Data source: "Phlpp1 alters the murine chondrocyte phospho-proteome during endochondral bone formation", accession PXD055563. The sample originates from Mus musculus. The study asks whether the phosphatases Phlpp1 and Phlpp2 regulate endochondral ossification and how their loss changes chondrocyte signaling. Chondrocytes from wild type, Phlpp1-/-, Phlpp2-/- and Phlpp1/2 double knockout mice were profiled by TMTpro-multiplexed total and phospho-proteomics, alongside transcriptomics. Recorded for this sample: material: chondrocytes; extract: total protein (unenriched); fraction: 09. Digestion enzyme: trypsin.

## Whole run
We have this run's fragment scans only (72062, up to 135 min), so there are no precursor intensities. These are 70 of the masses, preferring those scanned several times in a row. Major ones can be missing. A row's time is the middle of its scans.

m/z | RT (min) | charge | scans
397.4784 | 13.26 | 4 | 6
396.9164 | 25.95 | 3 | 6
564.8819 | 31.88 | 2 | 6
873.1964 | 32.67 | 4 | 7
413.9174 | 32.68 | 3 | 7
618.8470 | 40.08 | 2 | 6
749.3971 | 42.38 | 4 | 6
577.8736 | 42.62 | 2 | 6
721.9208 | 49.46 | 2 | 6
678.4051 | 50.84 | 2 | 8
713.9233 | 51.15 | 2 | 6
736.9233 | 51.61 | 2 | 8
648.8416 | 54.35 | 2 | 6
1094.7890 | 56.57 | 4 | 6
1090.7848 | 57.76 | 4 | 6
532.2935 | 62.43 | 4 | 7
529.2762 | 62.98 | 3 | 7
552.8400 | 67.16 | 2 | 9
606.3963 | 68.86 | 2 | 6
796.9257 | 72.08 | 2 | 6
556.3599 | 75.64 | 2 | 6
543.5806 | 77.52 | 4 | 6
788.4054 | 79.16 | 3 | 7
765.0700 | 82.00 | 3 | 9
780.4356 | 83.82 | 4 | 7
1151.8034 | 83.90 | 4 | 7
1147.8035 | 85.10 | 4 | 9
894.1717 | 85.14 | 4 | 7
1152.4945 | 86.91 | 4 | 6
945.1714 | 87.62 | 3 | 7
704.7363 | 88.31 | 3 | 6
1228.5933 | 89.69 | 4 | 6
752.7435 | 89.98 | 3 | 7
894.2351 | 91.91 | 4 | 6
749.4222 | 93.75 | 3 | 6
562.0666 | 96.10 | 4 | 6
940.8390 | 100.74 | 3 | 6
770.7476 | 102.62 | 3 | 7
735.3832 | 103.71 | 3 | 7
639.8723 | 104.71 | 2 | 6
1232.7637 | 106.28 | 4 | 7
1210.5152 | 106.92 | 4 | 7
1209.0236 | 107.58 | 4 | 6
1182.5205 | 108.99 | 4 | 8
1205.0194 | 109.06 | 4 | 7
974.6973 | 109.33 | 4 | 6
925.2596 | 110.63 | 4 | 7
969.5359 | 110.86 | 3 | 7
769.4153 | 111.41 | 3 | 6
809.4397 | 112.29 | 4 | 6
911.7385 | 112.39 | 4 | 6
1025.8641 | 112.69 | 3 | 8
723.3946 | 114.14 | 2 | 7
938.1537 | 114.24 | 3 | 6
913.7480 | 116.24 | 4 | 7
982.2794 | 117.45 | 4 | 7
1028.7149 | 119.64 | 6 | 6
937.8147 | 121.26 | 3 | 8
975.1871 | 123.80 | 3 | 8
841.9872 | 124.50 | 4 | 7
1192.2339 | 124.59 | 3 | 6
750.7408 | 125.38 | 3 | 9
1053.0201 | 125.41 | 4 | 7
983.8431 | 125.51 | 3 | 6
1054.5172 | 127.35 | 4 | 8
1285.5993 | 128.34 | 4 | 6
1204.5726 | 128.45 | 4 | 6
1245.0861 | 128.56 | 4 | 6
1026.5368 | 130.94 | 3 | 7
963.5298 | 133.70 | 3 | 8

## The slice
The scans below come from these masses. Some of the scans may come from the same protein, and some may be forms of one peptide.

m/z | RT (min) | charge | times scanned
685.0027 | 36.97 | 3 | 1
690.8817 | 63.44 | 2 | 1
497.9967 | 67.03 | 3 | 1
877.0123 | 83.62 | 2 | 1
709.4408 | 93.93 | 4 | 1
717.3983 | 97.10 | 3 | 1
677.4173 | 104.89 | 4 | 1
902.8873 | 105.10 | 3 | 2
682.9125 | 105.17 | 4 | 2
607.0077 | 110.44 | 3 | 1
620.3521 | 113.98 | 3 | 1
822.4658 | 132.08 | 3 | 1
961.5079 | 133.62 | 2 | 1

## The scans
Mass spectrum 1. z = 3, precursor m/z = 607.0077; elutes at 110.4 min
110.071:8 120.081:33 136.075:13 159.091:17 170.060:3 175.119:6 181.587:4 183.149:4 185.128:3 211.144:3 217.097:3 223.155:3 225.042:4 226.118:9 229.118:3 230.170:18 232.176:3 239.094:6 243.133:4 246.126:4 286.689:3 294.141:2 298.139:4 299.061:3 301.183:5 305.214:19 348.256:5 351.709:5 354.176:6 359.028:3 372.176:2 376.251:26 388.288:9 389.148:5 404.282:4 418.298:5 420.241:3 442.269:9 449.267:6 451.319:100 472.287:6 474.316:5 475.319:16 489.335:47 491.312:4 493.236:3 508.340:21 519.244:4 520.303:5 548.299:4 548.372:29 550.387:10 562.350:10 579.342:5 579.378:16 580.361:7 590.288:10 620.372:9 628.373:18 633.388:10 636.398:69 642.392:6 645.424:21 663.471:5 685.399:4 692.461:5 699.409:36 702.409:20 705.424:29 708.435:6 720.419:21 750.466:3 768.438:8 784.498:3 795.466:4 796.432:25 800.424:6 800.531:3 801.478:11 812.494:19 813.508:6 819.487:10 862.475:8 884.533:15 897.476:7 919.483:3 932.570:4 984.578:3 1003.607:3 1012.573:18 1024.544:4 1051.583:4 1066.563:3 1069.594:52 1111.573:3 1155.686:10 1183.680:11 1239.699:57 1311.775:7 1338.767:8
Possible peptides:
#1 (+304.21)-ALFC(+57.02)LDSAWK(+304.21) (near certain)
Assignments: y1 = 451.319, y3 = 708.435, y4 = 795.466, b1 = 376.251, b2 = 489.335, b3 = 636.398, b4 = 796.432, b6 = 1024.544, b7 = 1111.573, y2-NH3 = 620.372, a1 = 348.256, a4 = 768.438, int(C(+57.02)LD) = 389.148, F immonium = 120.081, W immonium = 159.091, intact tag = 305.214

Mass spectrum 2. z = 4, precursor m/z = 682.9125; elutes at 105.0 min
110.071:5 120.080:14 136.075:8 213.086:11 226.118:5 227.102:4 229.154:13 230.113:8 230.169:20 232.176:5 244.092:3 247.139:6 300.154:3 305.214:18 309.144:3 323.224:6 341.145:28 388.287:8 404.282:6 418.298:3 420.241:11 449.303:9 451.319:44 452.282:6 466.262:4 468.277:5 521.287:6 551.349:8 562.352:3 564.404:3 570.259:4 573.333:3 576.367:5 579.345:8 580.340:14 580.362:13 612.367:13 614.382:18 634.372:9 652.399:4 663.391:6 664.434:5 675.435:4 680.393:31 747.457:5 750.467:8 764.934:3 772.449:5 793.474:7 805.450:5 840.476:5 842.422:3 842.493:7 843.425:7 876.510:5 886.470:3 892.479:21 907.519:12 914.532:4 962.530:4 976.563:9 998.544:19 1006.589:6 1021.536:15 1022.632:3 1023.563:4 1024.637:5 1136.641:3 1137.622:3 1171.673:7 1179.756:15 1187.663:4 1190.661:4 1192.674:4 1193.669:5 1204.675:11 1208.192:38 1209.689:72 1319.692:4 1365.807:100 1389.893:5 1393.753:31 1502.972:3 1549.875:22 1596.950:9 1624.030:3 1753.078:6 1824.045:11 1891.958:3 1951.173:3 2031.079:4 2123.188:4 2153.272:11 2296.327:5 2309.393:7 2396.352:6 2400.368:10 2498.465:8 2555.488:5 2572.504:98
Possible peptides:
#1 (+304.21)-DTIIK(+304.21)PLLVEPEGLEK(+304.21) + a sodium ion in place of a proton (+21.982 Da) (site open) (very likely)
Assignments: y1 = 451.319, y2 = 580.362, y4 = 750.467, y6 = 976.563, y11 = 1549.875, y15 = 2309.393, b1 = 420.241, b2 = 521.287, b3 = 634.372, b4 = 747.457, b5 = 1179.756, b7 = 1389.893, b8 = 1502.972, b10 = 1753.078, y2-H2O = 562.352, y3-H2O = 675.435, intact tag = 305.214

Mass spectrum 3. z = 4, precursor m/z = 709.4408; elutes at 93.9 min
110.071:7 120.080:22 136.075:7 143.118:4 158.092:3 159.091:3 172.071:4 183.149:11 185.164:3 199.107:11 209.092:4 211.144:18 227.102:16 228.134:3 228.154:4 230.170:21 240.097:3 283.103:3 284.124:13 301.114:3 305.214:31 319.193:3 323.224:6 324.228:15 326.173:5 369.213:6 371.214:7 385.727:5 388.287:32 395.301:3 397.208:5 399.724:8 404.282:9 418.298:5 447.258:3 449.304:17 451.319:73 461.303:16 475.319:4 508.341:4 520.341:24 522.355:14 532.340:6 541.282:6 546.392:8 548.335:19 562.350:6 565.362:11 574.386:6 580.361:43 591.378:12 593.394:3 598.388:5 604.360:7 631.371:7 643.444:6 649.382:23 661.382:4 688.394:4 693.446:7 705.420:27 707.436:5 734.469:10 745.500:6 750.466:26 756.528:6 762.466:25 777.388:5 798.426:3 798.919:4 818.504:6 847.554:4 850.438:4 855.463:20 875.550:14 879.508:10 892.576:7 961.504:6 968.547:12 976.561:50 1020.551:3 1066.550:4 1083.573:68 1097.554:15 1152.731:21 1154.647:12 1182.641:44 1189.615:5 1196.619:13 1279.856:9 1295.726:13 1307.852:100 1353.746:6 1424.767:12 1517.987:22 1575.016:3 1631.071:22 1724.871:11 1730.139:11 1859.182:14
Against scan 2, the neutral mass is about 106.11 Da heavier. Shared peaks include scan 2's y1, y2, y4 and y6. Shifted by that mass: that scan's b10 to 1859.182 (b11 here).
Possible peptides:
#1 K(+304.21)DTIIK(+304.21)PLLVEPEGLEK(+304.21) (near certain)
Assignments: y1 = 451.319, y2 = 580.361, y3 = 693.446, y4 = 750.466, y5 = 879.508, y6 = 976.561, b2 = 548.335, b3 = 649.382, b4 = 762.466, b5 = 875.550, b6 = 1307.852, b8 = 1517.987, b9 = 1631.071, b10 = 1730.139, b11 = 1859.182, y2-H2O = 562.350, b3-H2O = 631.371, a2 = 520.341, a4 = 734.469, a5 = 847.554, a6 = 1279.856, int(PEG) = 284.124, int(PLL) = 324.228, int(VEP) = 326.173, int(PEGL) = 397.208, int(IK(+304.21)P) = 643.444, int(IIK(+304.21)P) = 756.528, intact tag = 305.214

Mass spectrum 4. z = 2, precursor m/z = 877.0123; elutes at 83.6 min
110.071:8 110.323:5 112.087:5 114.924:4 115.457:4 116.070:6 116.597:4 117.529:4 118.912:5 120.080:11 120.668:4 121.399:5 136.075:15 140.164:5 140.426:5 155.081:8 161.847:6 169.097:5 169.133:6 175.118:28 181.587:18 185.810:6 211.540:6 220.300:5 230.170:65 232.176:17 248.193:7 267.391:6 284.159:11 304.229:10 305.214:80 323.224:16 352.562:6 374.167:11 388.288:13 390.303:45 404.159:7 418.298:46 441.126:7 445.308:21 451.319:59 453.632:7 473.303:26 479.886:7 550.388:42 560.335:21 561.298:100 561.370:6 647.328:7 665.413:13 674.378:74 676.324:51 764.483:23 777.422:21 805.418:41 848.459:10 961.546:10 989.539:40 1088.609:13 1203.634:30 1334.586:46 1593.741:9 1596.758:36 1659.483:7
Possible peptides:
#1 (+304.21)-PASNMAIVDVK(+304.21) (near certain)
Assignments: y1 = 451.319, y2 = 550.388, y3 = 665.413, y4 = 764.483, b2 = 473.303, b3 = 560.335, b4 = 674.378, b5 = 805.418, b7 = 989.539, b8 = 1088.609, b9 = 1203.634, a2 = 445.308, a5 = 777.422, a7 = 961.546, int(ASNM) = 404.159, intact tag = 305.214

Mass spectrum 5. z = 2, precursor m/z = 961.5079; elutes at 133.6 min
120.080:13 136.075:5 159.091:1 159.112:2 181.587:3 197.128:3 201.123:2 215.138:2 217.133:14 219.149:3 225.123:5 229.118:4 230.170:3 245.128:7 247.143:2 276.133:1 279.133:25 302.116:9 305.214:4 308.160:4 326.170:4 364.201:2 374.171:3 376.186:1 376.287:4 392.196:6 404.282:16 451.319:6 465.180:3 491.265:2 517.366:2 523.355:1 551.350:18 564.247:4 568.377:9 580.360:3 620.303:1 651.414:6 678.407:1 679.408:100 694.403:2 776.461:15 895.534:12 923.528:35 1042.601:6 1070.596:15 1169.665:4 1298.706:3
Possible peptides:
#1 (+304.21)-VFQPFFVELTMPY (near certain)
Assignments: y2 = 279.133, b1 = 404.282, b2 = 551.350, b3 = 679.408, b4 = 776.461, b5 = 923.528, b6 = 1070.596, b7 = 1169.665, b8 = 1298.706, a1 = 376.287, a2 = 523.355, a3 = 651.414, a5 = 895.534, a6 = 1042.601, int(LT-H2O) = 197.128, int(VE-CO) = 201.123, int(LT) = 215.138, int(PF-CO) = 217.133, int(FV-CO) = 219.149, int(VE) = 229.118, int(PF) = 245.128, int(FV) = 247.143, int(FQ) = 276.133, int(FVE) = 376.186, int(PFF) = 392.196, int(PFFV) = 491.265, int(PFFVE) = 620.303, F immonium = 120.080, Y immonium = 136.075, intact tag = 305.214

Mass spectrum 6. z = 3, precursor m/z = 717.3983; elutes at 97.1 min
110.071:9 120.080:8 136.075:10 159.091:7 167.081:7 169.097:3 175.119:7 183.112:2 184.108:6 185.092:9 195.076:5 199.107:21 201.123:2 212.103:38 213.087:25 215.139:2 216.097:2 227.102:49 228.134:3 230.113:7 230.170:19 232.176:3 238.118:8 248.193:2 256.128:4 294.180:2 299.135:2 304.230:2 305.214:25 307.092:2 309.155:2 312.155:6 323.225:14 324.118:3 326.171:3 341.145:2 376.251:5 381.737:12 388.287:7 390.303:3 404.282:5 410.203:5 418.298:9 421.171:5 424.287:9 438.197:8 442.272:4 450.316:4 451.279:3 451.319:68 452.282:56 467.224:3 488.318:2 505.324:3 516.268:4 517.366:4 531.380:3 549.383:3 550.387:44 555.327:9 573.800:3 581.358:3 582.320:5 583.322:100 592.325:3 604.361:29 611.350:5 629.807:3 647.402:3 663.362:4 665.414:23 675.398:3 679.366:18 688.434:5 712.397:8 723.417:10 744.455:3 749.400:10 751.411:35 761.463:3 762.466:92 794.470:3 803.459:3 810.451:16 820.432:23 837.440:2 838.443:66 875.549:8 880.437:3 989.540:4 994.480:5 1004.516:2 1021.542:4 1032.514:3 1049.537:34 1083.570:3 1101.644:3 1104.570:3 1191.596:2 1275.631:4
Possible peptides:
#1 (+304.21)-FMPASPNPELPDVK(+304.21) (near certain)
Assignments: y1 = 451.319, y2 = 550.387, y3 = 665.414, y4 = 762.466, y4++ = 381.737, y5 = 875.549, y7 = 1101.644, b1 = 452.282, b2 = 583.322, b4 = 751.411, b5 = 838.443, b7 = 1049.537, b9 = 1275.631, y3-H2O = 647.402, y4-H2O = 744.455, b5-H2O = 820.432, b7-NH3 = 1032.514, a1 = 424.287, a2 = 555.327, a4 = 723.417, a5 = 810.451, a7 = 1021.542, int(SP-H2O) = 167.081, int(PA) = 169.097, int(PN-CO) = 184.108, int(SP) = 185.092, int(PE-CO) = 199.107, int(PN) = 212.103, int(PD) = 213.087, int(PE) = 227.102, int(PAS-H2O) = 238.118, int(PAS) = 256.128, int(SPN) = 299.135, int(PNP) = 309.155, int(PDV) = 312.155, int(LPD) = 326.171, int(NPE) = 341.145, int(PNPE) = 438.197, int(PASPN) = 467.224, F immonium = 120.080, intact tag = 305.214

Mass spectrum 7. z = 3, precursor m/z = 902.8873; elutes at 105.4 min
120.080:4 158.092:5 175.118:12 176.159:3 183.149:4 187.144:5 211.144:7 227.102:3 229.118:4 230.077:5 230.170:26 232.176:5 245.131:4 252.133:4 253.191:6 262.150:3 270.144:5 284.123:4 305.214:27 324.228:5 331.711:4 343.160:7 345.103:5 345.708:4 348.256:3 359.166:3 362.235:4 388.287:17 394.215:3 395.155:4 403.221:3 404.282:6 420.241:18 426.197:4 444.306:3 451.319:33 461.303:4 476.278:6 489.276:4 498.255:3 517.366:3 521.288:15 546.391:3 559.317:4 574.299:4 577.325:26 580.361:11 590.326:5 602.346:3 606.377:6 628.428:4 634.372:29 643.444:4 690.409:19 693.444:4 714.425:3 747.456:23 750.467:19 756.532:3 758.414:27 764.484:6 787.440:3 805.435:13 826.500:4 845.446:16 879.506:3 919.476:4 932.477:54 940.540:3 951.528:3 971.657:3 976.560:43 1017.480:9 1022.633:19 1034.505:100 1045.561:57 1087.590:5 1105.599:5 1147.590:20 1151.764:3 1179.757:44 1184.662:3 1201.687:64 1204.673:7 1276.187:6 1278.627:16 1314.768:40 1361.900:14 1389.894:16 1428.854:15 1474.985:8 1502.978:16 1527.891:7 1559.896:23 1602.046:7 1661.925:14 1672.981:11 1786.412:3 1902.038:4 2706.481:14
Compared with scan 2, this peptide measures about 21.98 Da lighter. Shared peaks include that scan's b4, b5, b7, b8, y1, y2, y4 and y6. Shifted by that mass: that scan's y11 to 1527.891.
Possible peptides:
#1 (+304.21)-DTIIK(+304.21)PLLVEPEGLEK(+304.21) (near certain)
Assignments: y1 = 451.319, y2 = 580.361, y3 = 693.444, y4 = 750.467, y5 = 879.506, y6 = 976.560, y7 = 1105.599, y8 = 1204.673, y11 = 1527.891, b1 = 420.241, b2 = 521.288, b3 = 634.372, b4 = 747.456, b5 = 1179.757, b7 = 1389.894, b8 = 1502.978, b9 = 1602.046, y7-H2O = 1087.590, a3 = 606.377, a5 = 1151.764, a7 = 1361.900, a8 = 1474.985, int(PEG) = 284.123, int(PLL) = 324.228, int(IK(+304.21)P) = 643.444, int(IIK(+304.21)P) = 756.532, intact tag = 305.214

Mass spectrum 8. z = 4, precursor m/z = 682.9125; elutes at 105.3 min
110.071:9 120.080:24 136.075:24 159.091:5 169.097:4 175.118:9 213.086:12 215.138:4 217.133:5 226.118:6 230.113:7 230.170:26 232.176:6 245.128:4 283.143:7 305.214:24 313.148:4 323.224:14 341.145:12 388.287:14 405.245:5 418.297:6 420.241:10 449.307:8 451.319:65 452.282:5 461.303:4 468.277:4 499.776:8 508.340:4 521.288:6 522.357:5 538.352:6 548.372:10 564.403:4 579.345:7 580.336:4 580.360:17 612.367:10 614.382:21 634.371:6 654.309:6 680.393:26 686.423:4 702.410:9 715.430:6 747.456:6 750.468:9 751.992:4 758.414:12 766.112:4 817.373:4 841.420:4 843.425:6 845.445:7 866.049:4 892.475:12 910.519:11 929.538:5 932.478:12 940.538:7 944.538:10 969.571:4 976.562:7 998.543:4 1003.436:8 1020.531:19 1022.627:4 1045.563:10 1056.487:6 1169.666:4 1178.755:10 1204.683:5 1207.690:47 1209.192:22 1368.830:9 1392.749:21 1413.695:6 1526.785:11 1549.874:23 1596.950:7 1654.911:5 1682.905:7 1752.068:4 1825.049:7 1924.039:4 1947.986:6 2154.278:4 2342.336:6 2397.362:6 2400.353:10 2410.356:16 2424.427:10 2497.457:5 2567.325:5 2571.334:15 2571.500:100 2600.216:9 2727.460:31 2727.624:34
Possible peptides:
#1 (+304.21)-DTIIK(+304.21)PLLVEPEGLEK(+304.21) with a sodium ion in place of a proton (+21.982 Da); the site is not settled (toss-up)
Assignments: y1 = 451.319, y2 = 580.360, y4 = 750.468, y6 = 998.543, y6++ = 499.776, y11 = 1549.874, b1 = 420.241, b2 = 521.288, b3 = 634.371, b4 = 747.456, b8++ = 751.992, b10++ = 866.049, intact tag = 305.214

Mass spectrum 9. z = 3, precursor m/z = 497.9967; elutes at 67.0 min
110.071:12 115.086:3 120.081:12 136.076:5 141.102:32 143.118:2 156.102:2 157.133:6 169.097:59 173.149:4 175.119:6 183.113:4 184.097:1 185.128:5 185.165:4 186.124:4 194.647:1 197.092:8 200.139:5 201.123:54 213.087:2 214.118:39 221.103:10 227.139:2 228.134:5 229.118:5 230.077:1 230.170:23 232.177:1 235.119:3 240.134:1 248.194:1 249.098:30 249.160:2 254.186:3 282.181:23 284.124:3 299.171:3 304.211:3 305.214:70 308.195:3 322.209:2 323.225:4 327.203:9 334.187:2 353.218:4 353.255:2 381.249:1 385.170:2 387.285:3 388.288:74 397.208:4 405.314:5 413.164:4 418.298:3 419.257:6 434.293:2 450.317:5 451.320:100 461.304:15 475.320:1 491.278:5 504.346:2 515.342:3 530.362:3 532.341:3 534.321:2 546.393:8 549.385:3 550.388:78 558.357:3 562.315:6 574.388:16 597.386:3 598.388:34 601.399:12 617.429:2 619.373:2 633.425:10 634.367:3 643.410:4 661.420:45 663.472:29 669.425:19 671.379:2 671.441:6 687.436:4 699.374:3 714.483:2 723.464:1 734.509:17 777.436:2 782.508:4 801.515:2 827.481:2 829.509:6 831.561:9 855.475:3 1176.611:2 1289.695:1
Possible peptides:
#1 DLK(+304.21)PAIVK(+304.21) (near certain)
Assignments: y1 = 451.320, y2 = 550.388, y3 = 663.472, y4 = 734.509, y5 = 831.561, b2 = 229.118, b3 = 661.420, b5 = 829.509, y1-NH3 = 434.293, b3-H2O = 643.410, b3-H2O++ = 322.209, a2 = 201.123, a3 = 633.425, a5 = 801.515, int(PAI) = 282.181, int(PAIV) = 381.249, int(K(+304.21)PA) = 601.399, int(LK(+304.21)PA) = 714.483, intact tag = 305.214

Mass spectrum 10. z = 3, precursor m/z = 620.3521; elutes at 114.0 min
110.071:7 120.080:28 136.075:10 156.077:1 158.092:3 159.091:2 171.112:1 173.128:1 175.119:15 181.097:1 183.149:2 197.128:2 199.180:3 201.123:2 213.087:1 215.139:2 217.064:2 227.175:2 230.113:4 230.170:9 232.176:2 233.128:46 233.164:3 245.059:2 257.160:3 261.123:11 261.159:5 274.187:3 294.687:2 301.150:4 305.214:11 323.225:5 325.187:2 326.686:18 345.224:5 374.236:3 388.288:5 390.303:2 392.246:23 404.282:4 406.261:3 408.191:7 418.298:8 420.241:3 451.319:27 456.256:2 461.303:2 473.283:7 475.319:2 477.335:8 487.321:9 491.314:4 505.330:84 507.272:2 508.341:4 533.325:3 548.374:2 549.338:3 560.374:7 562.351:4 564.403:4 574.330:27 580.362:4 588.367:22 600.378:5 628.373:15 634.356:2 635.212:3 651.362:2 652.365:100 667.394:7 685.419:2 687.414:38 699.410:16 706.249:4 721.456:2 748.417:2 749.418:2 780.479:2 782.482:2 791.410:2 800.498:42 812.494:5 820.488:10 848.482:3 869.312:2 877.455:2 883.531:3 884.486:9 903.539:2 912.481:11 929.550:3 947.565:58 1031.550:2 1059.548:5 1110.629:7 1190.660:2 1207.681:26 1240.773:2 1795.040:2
Possible peptides:
#1 (+304.21)-SLM(+15.99)PYFLLTQAVR (near certain)
Assignments: y1 = 175.119, y2 = 274.187, y3 = 345.224, y4 = 473.283, y5 = 574.330, y6 = 687.414, y7 = 800.498, y8 = 947.565, y9 = 1110.629, y10 = 1207.681, b1 = 392.246, b2 = 505.330, b3 = 652.365, b4 = 749.418, b5 = 912.481, b6 = 1059.548, y1-NH3 = 158.092, y2-NH3 = 257.160, y4-NH3 = 456.256, y7-H2O = 782.482, y8-H2O = 929.550, y10-NH3 = 1190.660, b2-H2O = 487.321, b3-CH4SO = 588.367, b3-H2O = 634.356, b4-CH4SO = 685.419, b5-CH4SO = 848.482, a2 = 477.335, a5 = 884.486, a6 = 1031.550, int(AV) = 171.112, int(LT-H2O) = 197.128, int(LL-CO) = 199.180, int(LT) = 215.139, int(LL) = 227.175, int(TQ) = 230.113, int(PY-CO) = 233.128, int(FL-CO) = 233.164, int(PY) = 261.123, int(FL) = 261.159, int(TQA) = 301.150, int(PYF) = 408.191, F immonium = 120.080, Y immonium = 136.075, intact tag = 305.214

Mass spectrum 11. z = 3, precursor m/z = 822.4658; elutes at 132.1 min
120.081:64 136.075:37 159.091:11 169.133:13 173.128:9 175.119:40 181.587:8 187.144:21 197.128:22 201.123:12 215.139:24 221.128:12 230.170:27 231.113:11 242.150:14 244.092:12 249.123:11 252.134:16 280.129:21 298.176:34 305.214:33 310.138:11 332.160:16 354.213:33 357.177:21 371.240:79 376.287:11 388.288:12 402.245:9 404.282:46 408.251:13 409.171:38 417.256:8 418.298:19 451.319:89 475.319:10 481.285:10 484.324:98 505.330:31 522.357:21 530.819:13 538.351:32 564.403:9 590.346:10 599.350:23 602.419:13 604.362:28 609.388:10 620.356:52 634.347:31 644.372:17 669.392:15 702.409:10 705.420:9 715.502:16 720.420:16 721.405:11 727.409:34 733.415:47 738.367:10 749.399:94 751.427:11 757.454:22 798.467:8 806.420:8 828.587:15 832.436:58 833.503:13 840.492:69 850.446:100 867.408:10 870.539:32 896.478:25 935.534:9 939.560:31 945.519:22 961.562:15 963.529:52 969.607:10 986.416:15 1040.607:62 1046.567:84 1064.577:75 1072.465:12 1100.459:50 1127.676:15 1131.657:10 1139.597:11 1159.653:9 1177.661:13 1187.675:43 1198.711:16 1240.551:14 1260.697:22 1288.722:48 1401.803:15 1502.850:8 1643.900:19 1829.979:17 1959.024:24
Possible peptides:
#1 (+304.21)-VTN(+0.98)ETLTLTFTVLQDIPVR (near certain)
Assignments: y1 = 175.119, y3 = 371.240, y4 = 484.324, y5 = 599.350, y6 = 727.409, y7 = 840.492, y8 = 939.560, y9 = 1040.607, y10 = 1187.675, y11 = 1288.722, y12 = 1401.803, y13 = 1502.850, b1 = 404.282, b2 = 505.330, b3 = 620.356, b4 = 749.399, b5 = 850.446, b6 = 963.529, b7 = 1064.577, b8 = 1177.661, y3-NH3 = 354.213, b5-H2O = 832.436, b6-H2O = 945.519, b7-H2O = 1046.567, b8-H2O = 1159.653, b9-H2O = 1260.697, a1 = 376.287, a4 = 721.405, a6 = 935.534, int(PV-CO) = 169.133, int(TV-CO) = 173.128, int(TL-CO) = 187.144, int(PV) = 197.128, int(TV) = 201.123, int(TL) = 215.139, int(TF-CO) = 221.128, int(TF-H2O) = 231.113, int(LQ) = 242.150, int(QD) = 244.092, int(TF) = 249.123, int(LQD) = 357.177, F immonium = 120.081, intact tag = 305.214

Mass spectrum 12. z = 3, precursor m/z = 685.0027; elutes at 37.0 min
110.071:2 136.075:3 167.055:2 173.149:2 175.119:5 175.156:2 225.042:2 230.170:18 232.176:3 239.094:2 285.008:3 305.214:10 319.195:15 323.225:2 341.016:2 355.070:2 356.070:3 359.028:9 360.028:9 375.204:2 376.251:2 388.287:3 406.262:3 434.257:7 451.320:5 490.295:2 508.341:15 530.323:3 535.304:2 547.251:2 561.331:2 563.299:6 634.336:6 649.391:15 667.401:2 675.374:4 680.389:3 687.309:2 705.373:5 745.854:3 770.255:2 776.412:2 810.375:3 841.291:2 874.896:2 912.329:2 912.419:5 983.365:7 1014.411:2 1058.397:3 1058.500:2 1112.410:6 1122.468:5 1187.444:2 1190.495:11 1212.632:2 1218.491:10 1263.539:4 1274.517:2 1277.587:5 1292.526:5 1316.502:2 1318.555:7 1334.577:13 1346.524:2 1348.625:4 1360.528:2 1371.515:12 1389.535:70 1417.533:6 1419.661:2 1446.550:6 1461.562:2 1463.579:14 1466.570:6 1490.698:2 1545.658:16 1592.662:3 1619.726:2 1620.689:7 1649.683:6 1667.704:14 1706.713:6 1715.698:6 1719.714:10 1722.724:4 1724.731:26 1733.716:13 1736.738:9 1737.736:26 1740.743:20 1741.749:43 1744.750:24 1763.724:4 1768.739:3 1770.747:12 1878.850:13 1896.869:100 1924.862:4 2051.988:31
Possible peptides:
#1 (+304.21)-EEAAAGSGSTGEGDGK(+304.21) and a sodium ion in place of a proton (+21.982 Da), position not fixed by the fragments (toss-up)
Assignments: y1 = 451.320, y2 = 508.341, y4 = 680.389, y11 = 1277.587, y12 = 1348.625, y13 = 1419.661, y14 = 1490.698, y14++ = 745.854, y15++ = 810.375, b1 = 434.257, b2 = 563.299, b3 = 634.336, b4 = 705.373, b5 = 776.412, b14 = 1545.658, y8-H2O = 1058.500, a1 = 406.262, a2 = 535.304, intact tag = 305.214

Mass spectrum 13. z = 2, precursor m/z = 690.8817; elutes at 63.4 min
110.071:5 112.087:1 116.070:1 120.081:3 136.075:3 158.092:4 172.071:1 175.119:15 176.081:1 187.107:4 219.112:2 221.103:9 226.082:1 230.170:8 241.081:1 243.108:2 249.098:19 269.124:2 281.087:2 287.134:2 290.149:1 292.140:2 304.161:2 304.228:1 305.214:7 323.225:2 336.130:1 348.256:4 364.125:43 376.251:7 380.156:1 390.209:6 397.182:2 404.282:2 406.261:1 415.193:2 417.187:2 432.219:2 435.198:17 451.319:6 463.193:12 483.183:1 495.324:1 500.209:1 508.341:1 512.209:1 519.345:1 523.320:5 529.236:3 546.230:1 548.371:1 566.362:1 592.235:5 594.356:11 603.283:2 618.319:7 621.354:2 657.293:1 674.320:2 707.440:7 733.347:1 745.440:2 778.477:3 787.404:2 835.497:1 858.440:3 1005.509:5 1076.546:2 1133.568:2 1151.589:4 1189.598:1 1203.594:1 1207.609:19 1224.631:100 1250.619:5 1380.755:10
Possible peptides:
#1 (+304.21)-AFALAGNQER (near certain)
Assignments: y1 = 175.119, y2 = 304.161, y3 = 432.219, y5 = 603.283, y6 = 674.320, y7 = 787.404, y8 = 858.440, y9 = 1005.509, b1 = 376.251, b2 = 523.320, b3 = 594.356, b4 = 707.440, b5 = 778.477, b6 = 835.497, y1-NH3 = 158.092, y2-NH3 = 287.134, y3-NH3 = 415.193, y4-NH3 = 529.236, y6-NH3 = 657.293, a1 = 348.256, a2 = 495.324, a3 = 566.362, precursor = 1380.755, int(AGN) = 243.108, R-NH3 immonium = 112.087, F immonium = 120.081, intact tag = 305.214

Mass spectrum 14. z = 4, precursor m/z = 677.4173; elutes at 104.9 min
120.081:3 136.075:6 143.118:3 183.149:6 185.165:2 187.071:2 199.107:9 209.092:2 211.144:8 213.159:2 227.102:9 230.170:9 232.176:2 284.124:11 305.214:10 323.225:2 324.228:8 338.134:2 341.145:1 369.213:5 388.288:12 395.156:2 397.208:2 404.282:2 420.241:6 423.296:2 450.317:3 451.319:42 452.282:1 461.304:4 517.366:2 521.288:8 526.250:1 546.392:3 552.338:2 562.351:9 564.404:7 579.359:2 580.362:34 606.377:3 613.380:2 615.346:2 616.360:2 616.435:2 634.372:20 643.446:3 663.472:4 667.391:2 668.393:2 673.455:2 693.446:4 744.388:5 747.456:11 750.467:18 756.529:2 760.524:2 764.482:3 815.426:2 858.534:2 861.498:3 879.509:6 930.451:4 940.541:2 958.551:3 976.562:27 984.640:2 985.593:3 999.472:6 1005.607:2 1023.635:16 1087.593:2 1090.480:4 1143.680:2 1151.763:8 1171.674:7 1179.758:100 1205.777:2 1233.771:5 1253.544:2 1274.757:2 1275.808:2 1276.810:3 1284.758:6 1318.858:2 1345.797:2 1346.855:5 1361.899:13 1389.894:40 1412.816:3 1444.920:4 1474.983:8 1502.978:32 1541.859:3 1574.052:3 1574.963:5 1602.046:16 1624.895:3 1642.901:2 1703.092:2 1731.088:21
Same neutral mass as scan 7, at another charge. Shared peaks include scan 7's b8, b9, y1, y2, y3, y4, y5 and y6.
Possible peptides:
#1 (+304.21)-DTIIK(+304.21)PLLVEPEGLEK(+304.21) (near certain)
Assignments: y1 = 451.319, y2 = 580.362, y3 = 693.446, y4 = 750.467, y5 = 879.509, y6 = 976.562, b1 = 420.241, b2 = 521.288, b3 = 634.372, b4 = 747.456, b5 = 1179.758, b6 = 1276.810, b7 = 1389.894, b8 = 1502.978, b9 = 1602.046, b10 = 1731.088, y2-H2O = 562.351, y5-H2O = 861.498, y6-H2O = 958.551, y7-H2O = 1087.593, b3-H2O = 616.360, a3 = 606.377, a5 = 1151.763, a7 = 1361.899, a8 = 1474.983, a9 = 1574.052, a10 = 1703.092, int(PL-CO) = 183.149, int(LV-CO) = 185.165, int(EG) = 187.071, int(EP-CO) = 199.107, int(EP-H2O) = 209.092, int(PL) = 211.144, int(LV) = 213.159, int(EP) = 227.102, int(PEG) = 284.124, int(PLL) = 324.228, int(PEGL) = 397.208, int(PLLV) = 423.296, int(PEGLE) = 526.250, int(IK(+304.21)) = 546.392, int(PLLVE) = 552.338, int(IK(+304.21)P) = 643.446, int(IIK(+304.21)P) = 756.529, int(TIIK(+304.21)) = 760.524, intact tag = 305.214

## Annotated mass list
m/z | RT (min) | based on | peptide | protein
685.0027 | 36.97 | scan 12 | (+304.21)-EEAAAGSGSTGEGDGK(+304.21) with a sodium ion in place of a proton (+21.982 Da); the site is not settled (only a guess) | Psmd3, if the peptide is right
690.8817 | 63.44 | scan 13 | (+304.21)-AFALAGNQER | A2M of Bos taurus, a contaminant
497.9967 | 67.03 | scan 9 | DLK(+304.21)PAIVK(+304.21) | A2M of Bos taurus, a contaminant
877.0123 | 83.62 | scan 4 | (+304.21)-PASNMAIVDVK(+304.21) | A2M of Bos taurus, a contaminant
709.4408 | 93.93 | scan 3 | K(+304.21)DTIIK(+304.21)PLLVEPEGLEK(+304.21) | A2M of Bos taurus, a contaminant
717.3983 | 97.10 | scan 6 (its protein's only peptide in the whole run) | (+304.21)-FMPASPNPELPDVK(+304.21) | GC of Bos taurus, a contaminant (rests on one peptide)
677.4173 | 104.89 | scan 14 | (+304.21)-DTIIK(+304.21)PLLVEPEGLEK(+304.21) | A2M of Bos taurus, a contaminant
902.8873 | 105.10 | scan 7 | (+304.21)-DTIIK(+304.21)PLLVEPEGLEK(+304.21) | A2M of Bos taurus, a contaminant
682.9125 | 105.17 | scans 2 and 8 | (+304.21)-DTIIK(+304.21)PLLVEPEGLEK(+304.21) and a sodium ion in place of a proton (+21.982 Da), position not fixed by the fragments | A2M of Bos taurus, a contaminant
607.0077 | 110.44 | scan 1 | (+304.21)-ALFC(+57.02)LDSAWK(+304.21) | A2M of Bos taurus, a contaminant
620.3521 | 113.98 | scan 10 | (+304.21)-SLM(+15.99)PYFLLTQAVR | Psmd3
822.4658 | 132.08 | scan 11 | (+304.21)-VTN(+0.98)ETLTLTFTVLQDIPVR | A2M of Bos taurus, a contaminant
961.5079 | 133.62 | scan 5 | (+304.21)-VFQPFFVELTMPY | A2M of Bos taurus, a contaminant

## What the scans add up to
- Scans 1, 2, 3, 4, 5, 7, 9, 11, 13 and 14: 8 peptides of Alpha-2-macroglobulin (A2M, Q7SIH1, Bos taurus), a common contaminant. These scans cover residues 790-802, 897-913, 1161-1170, 1190-1199, 1411-1421 and 1458-1484 of its 1510 residues. Scan 8 may belong here too.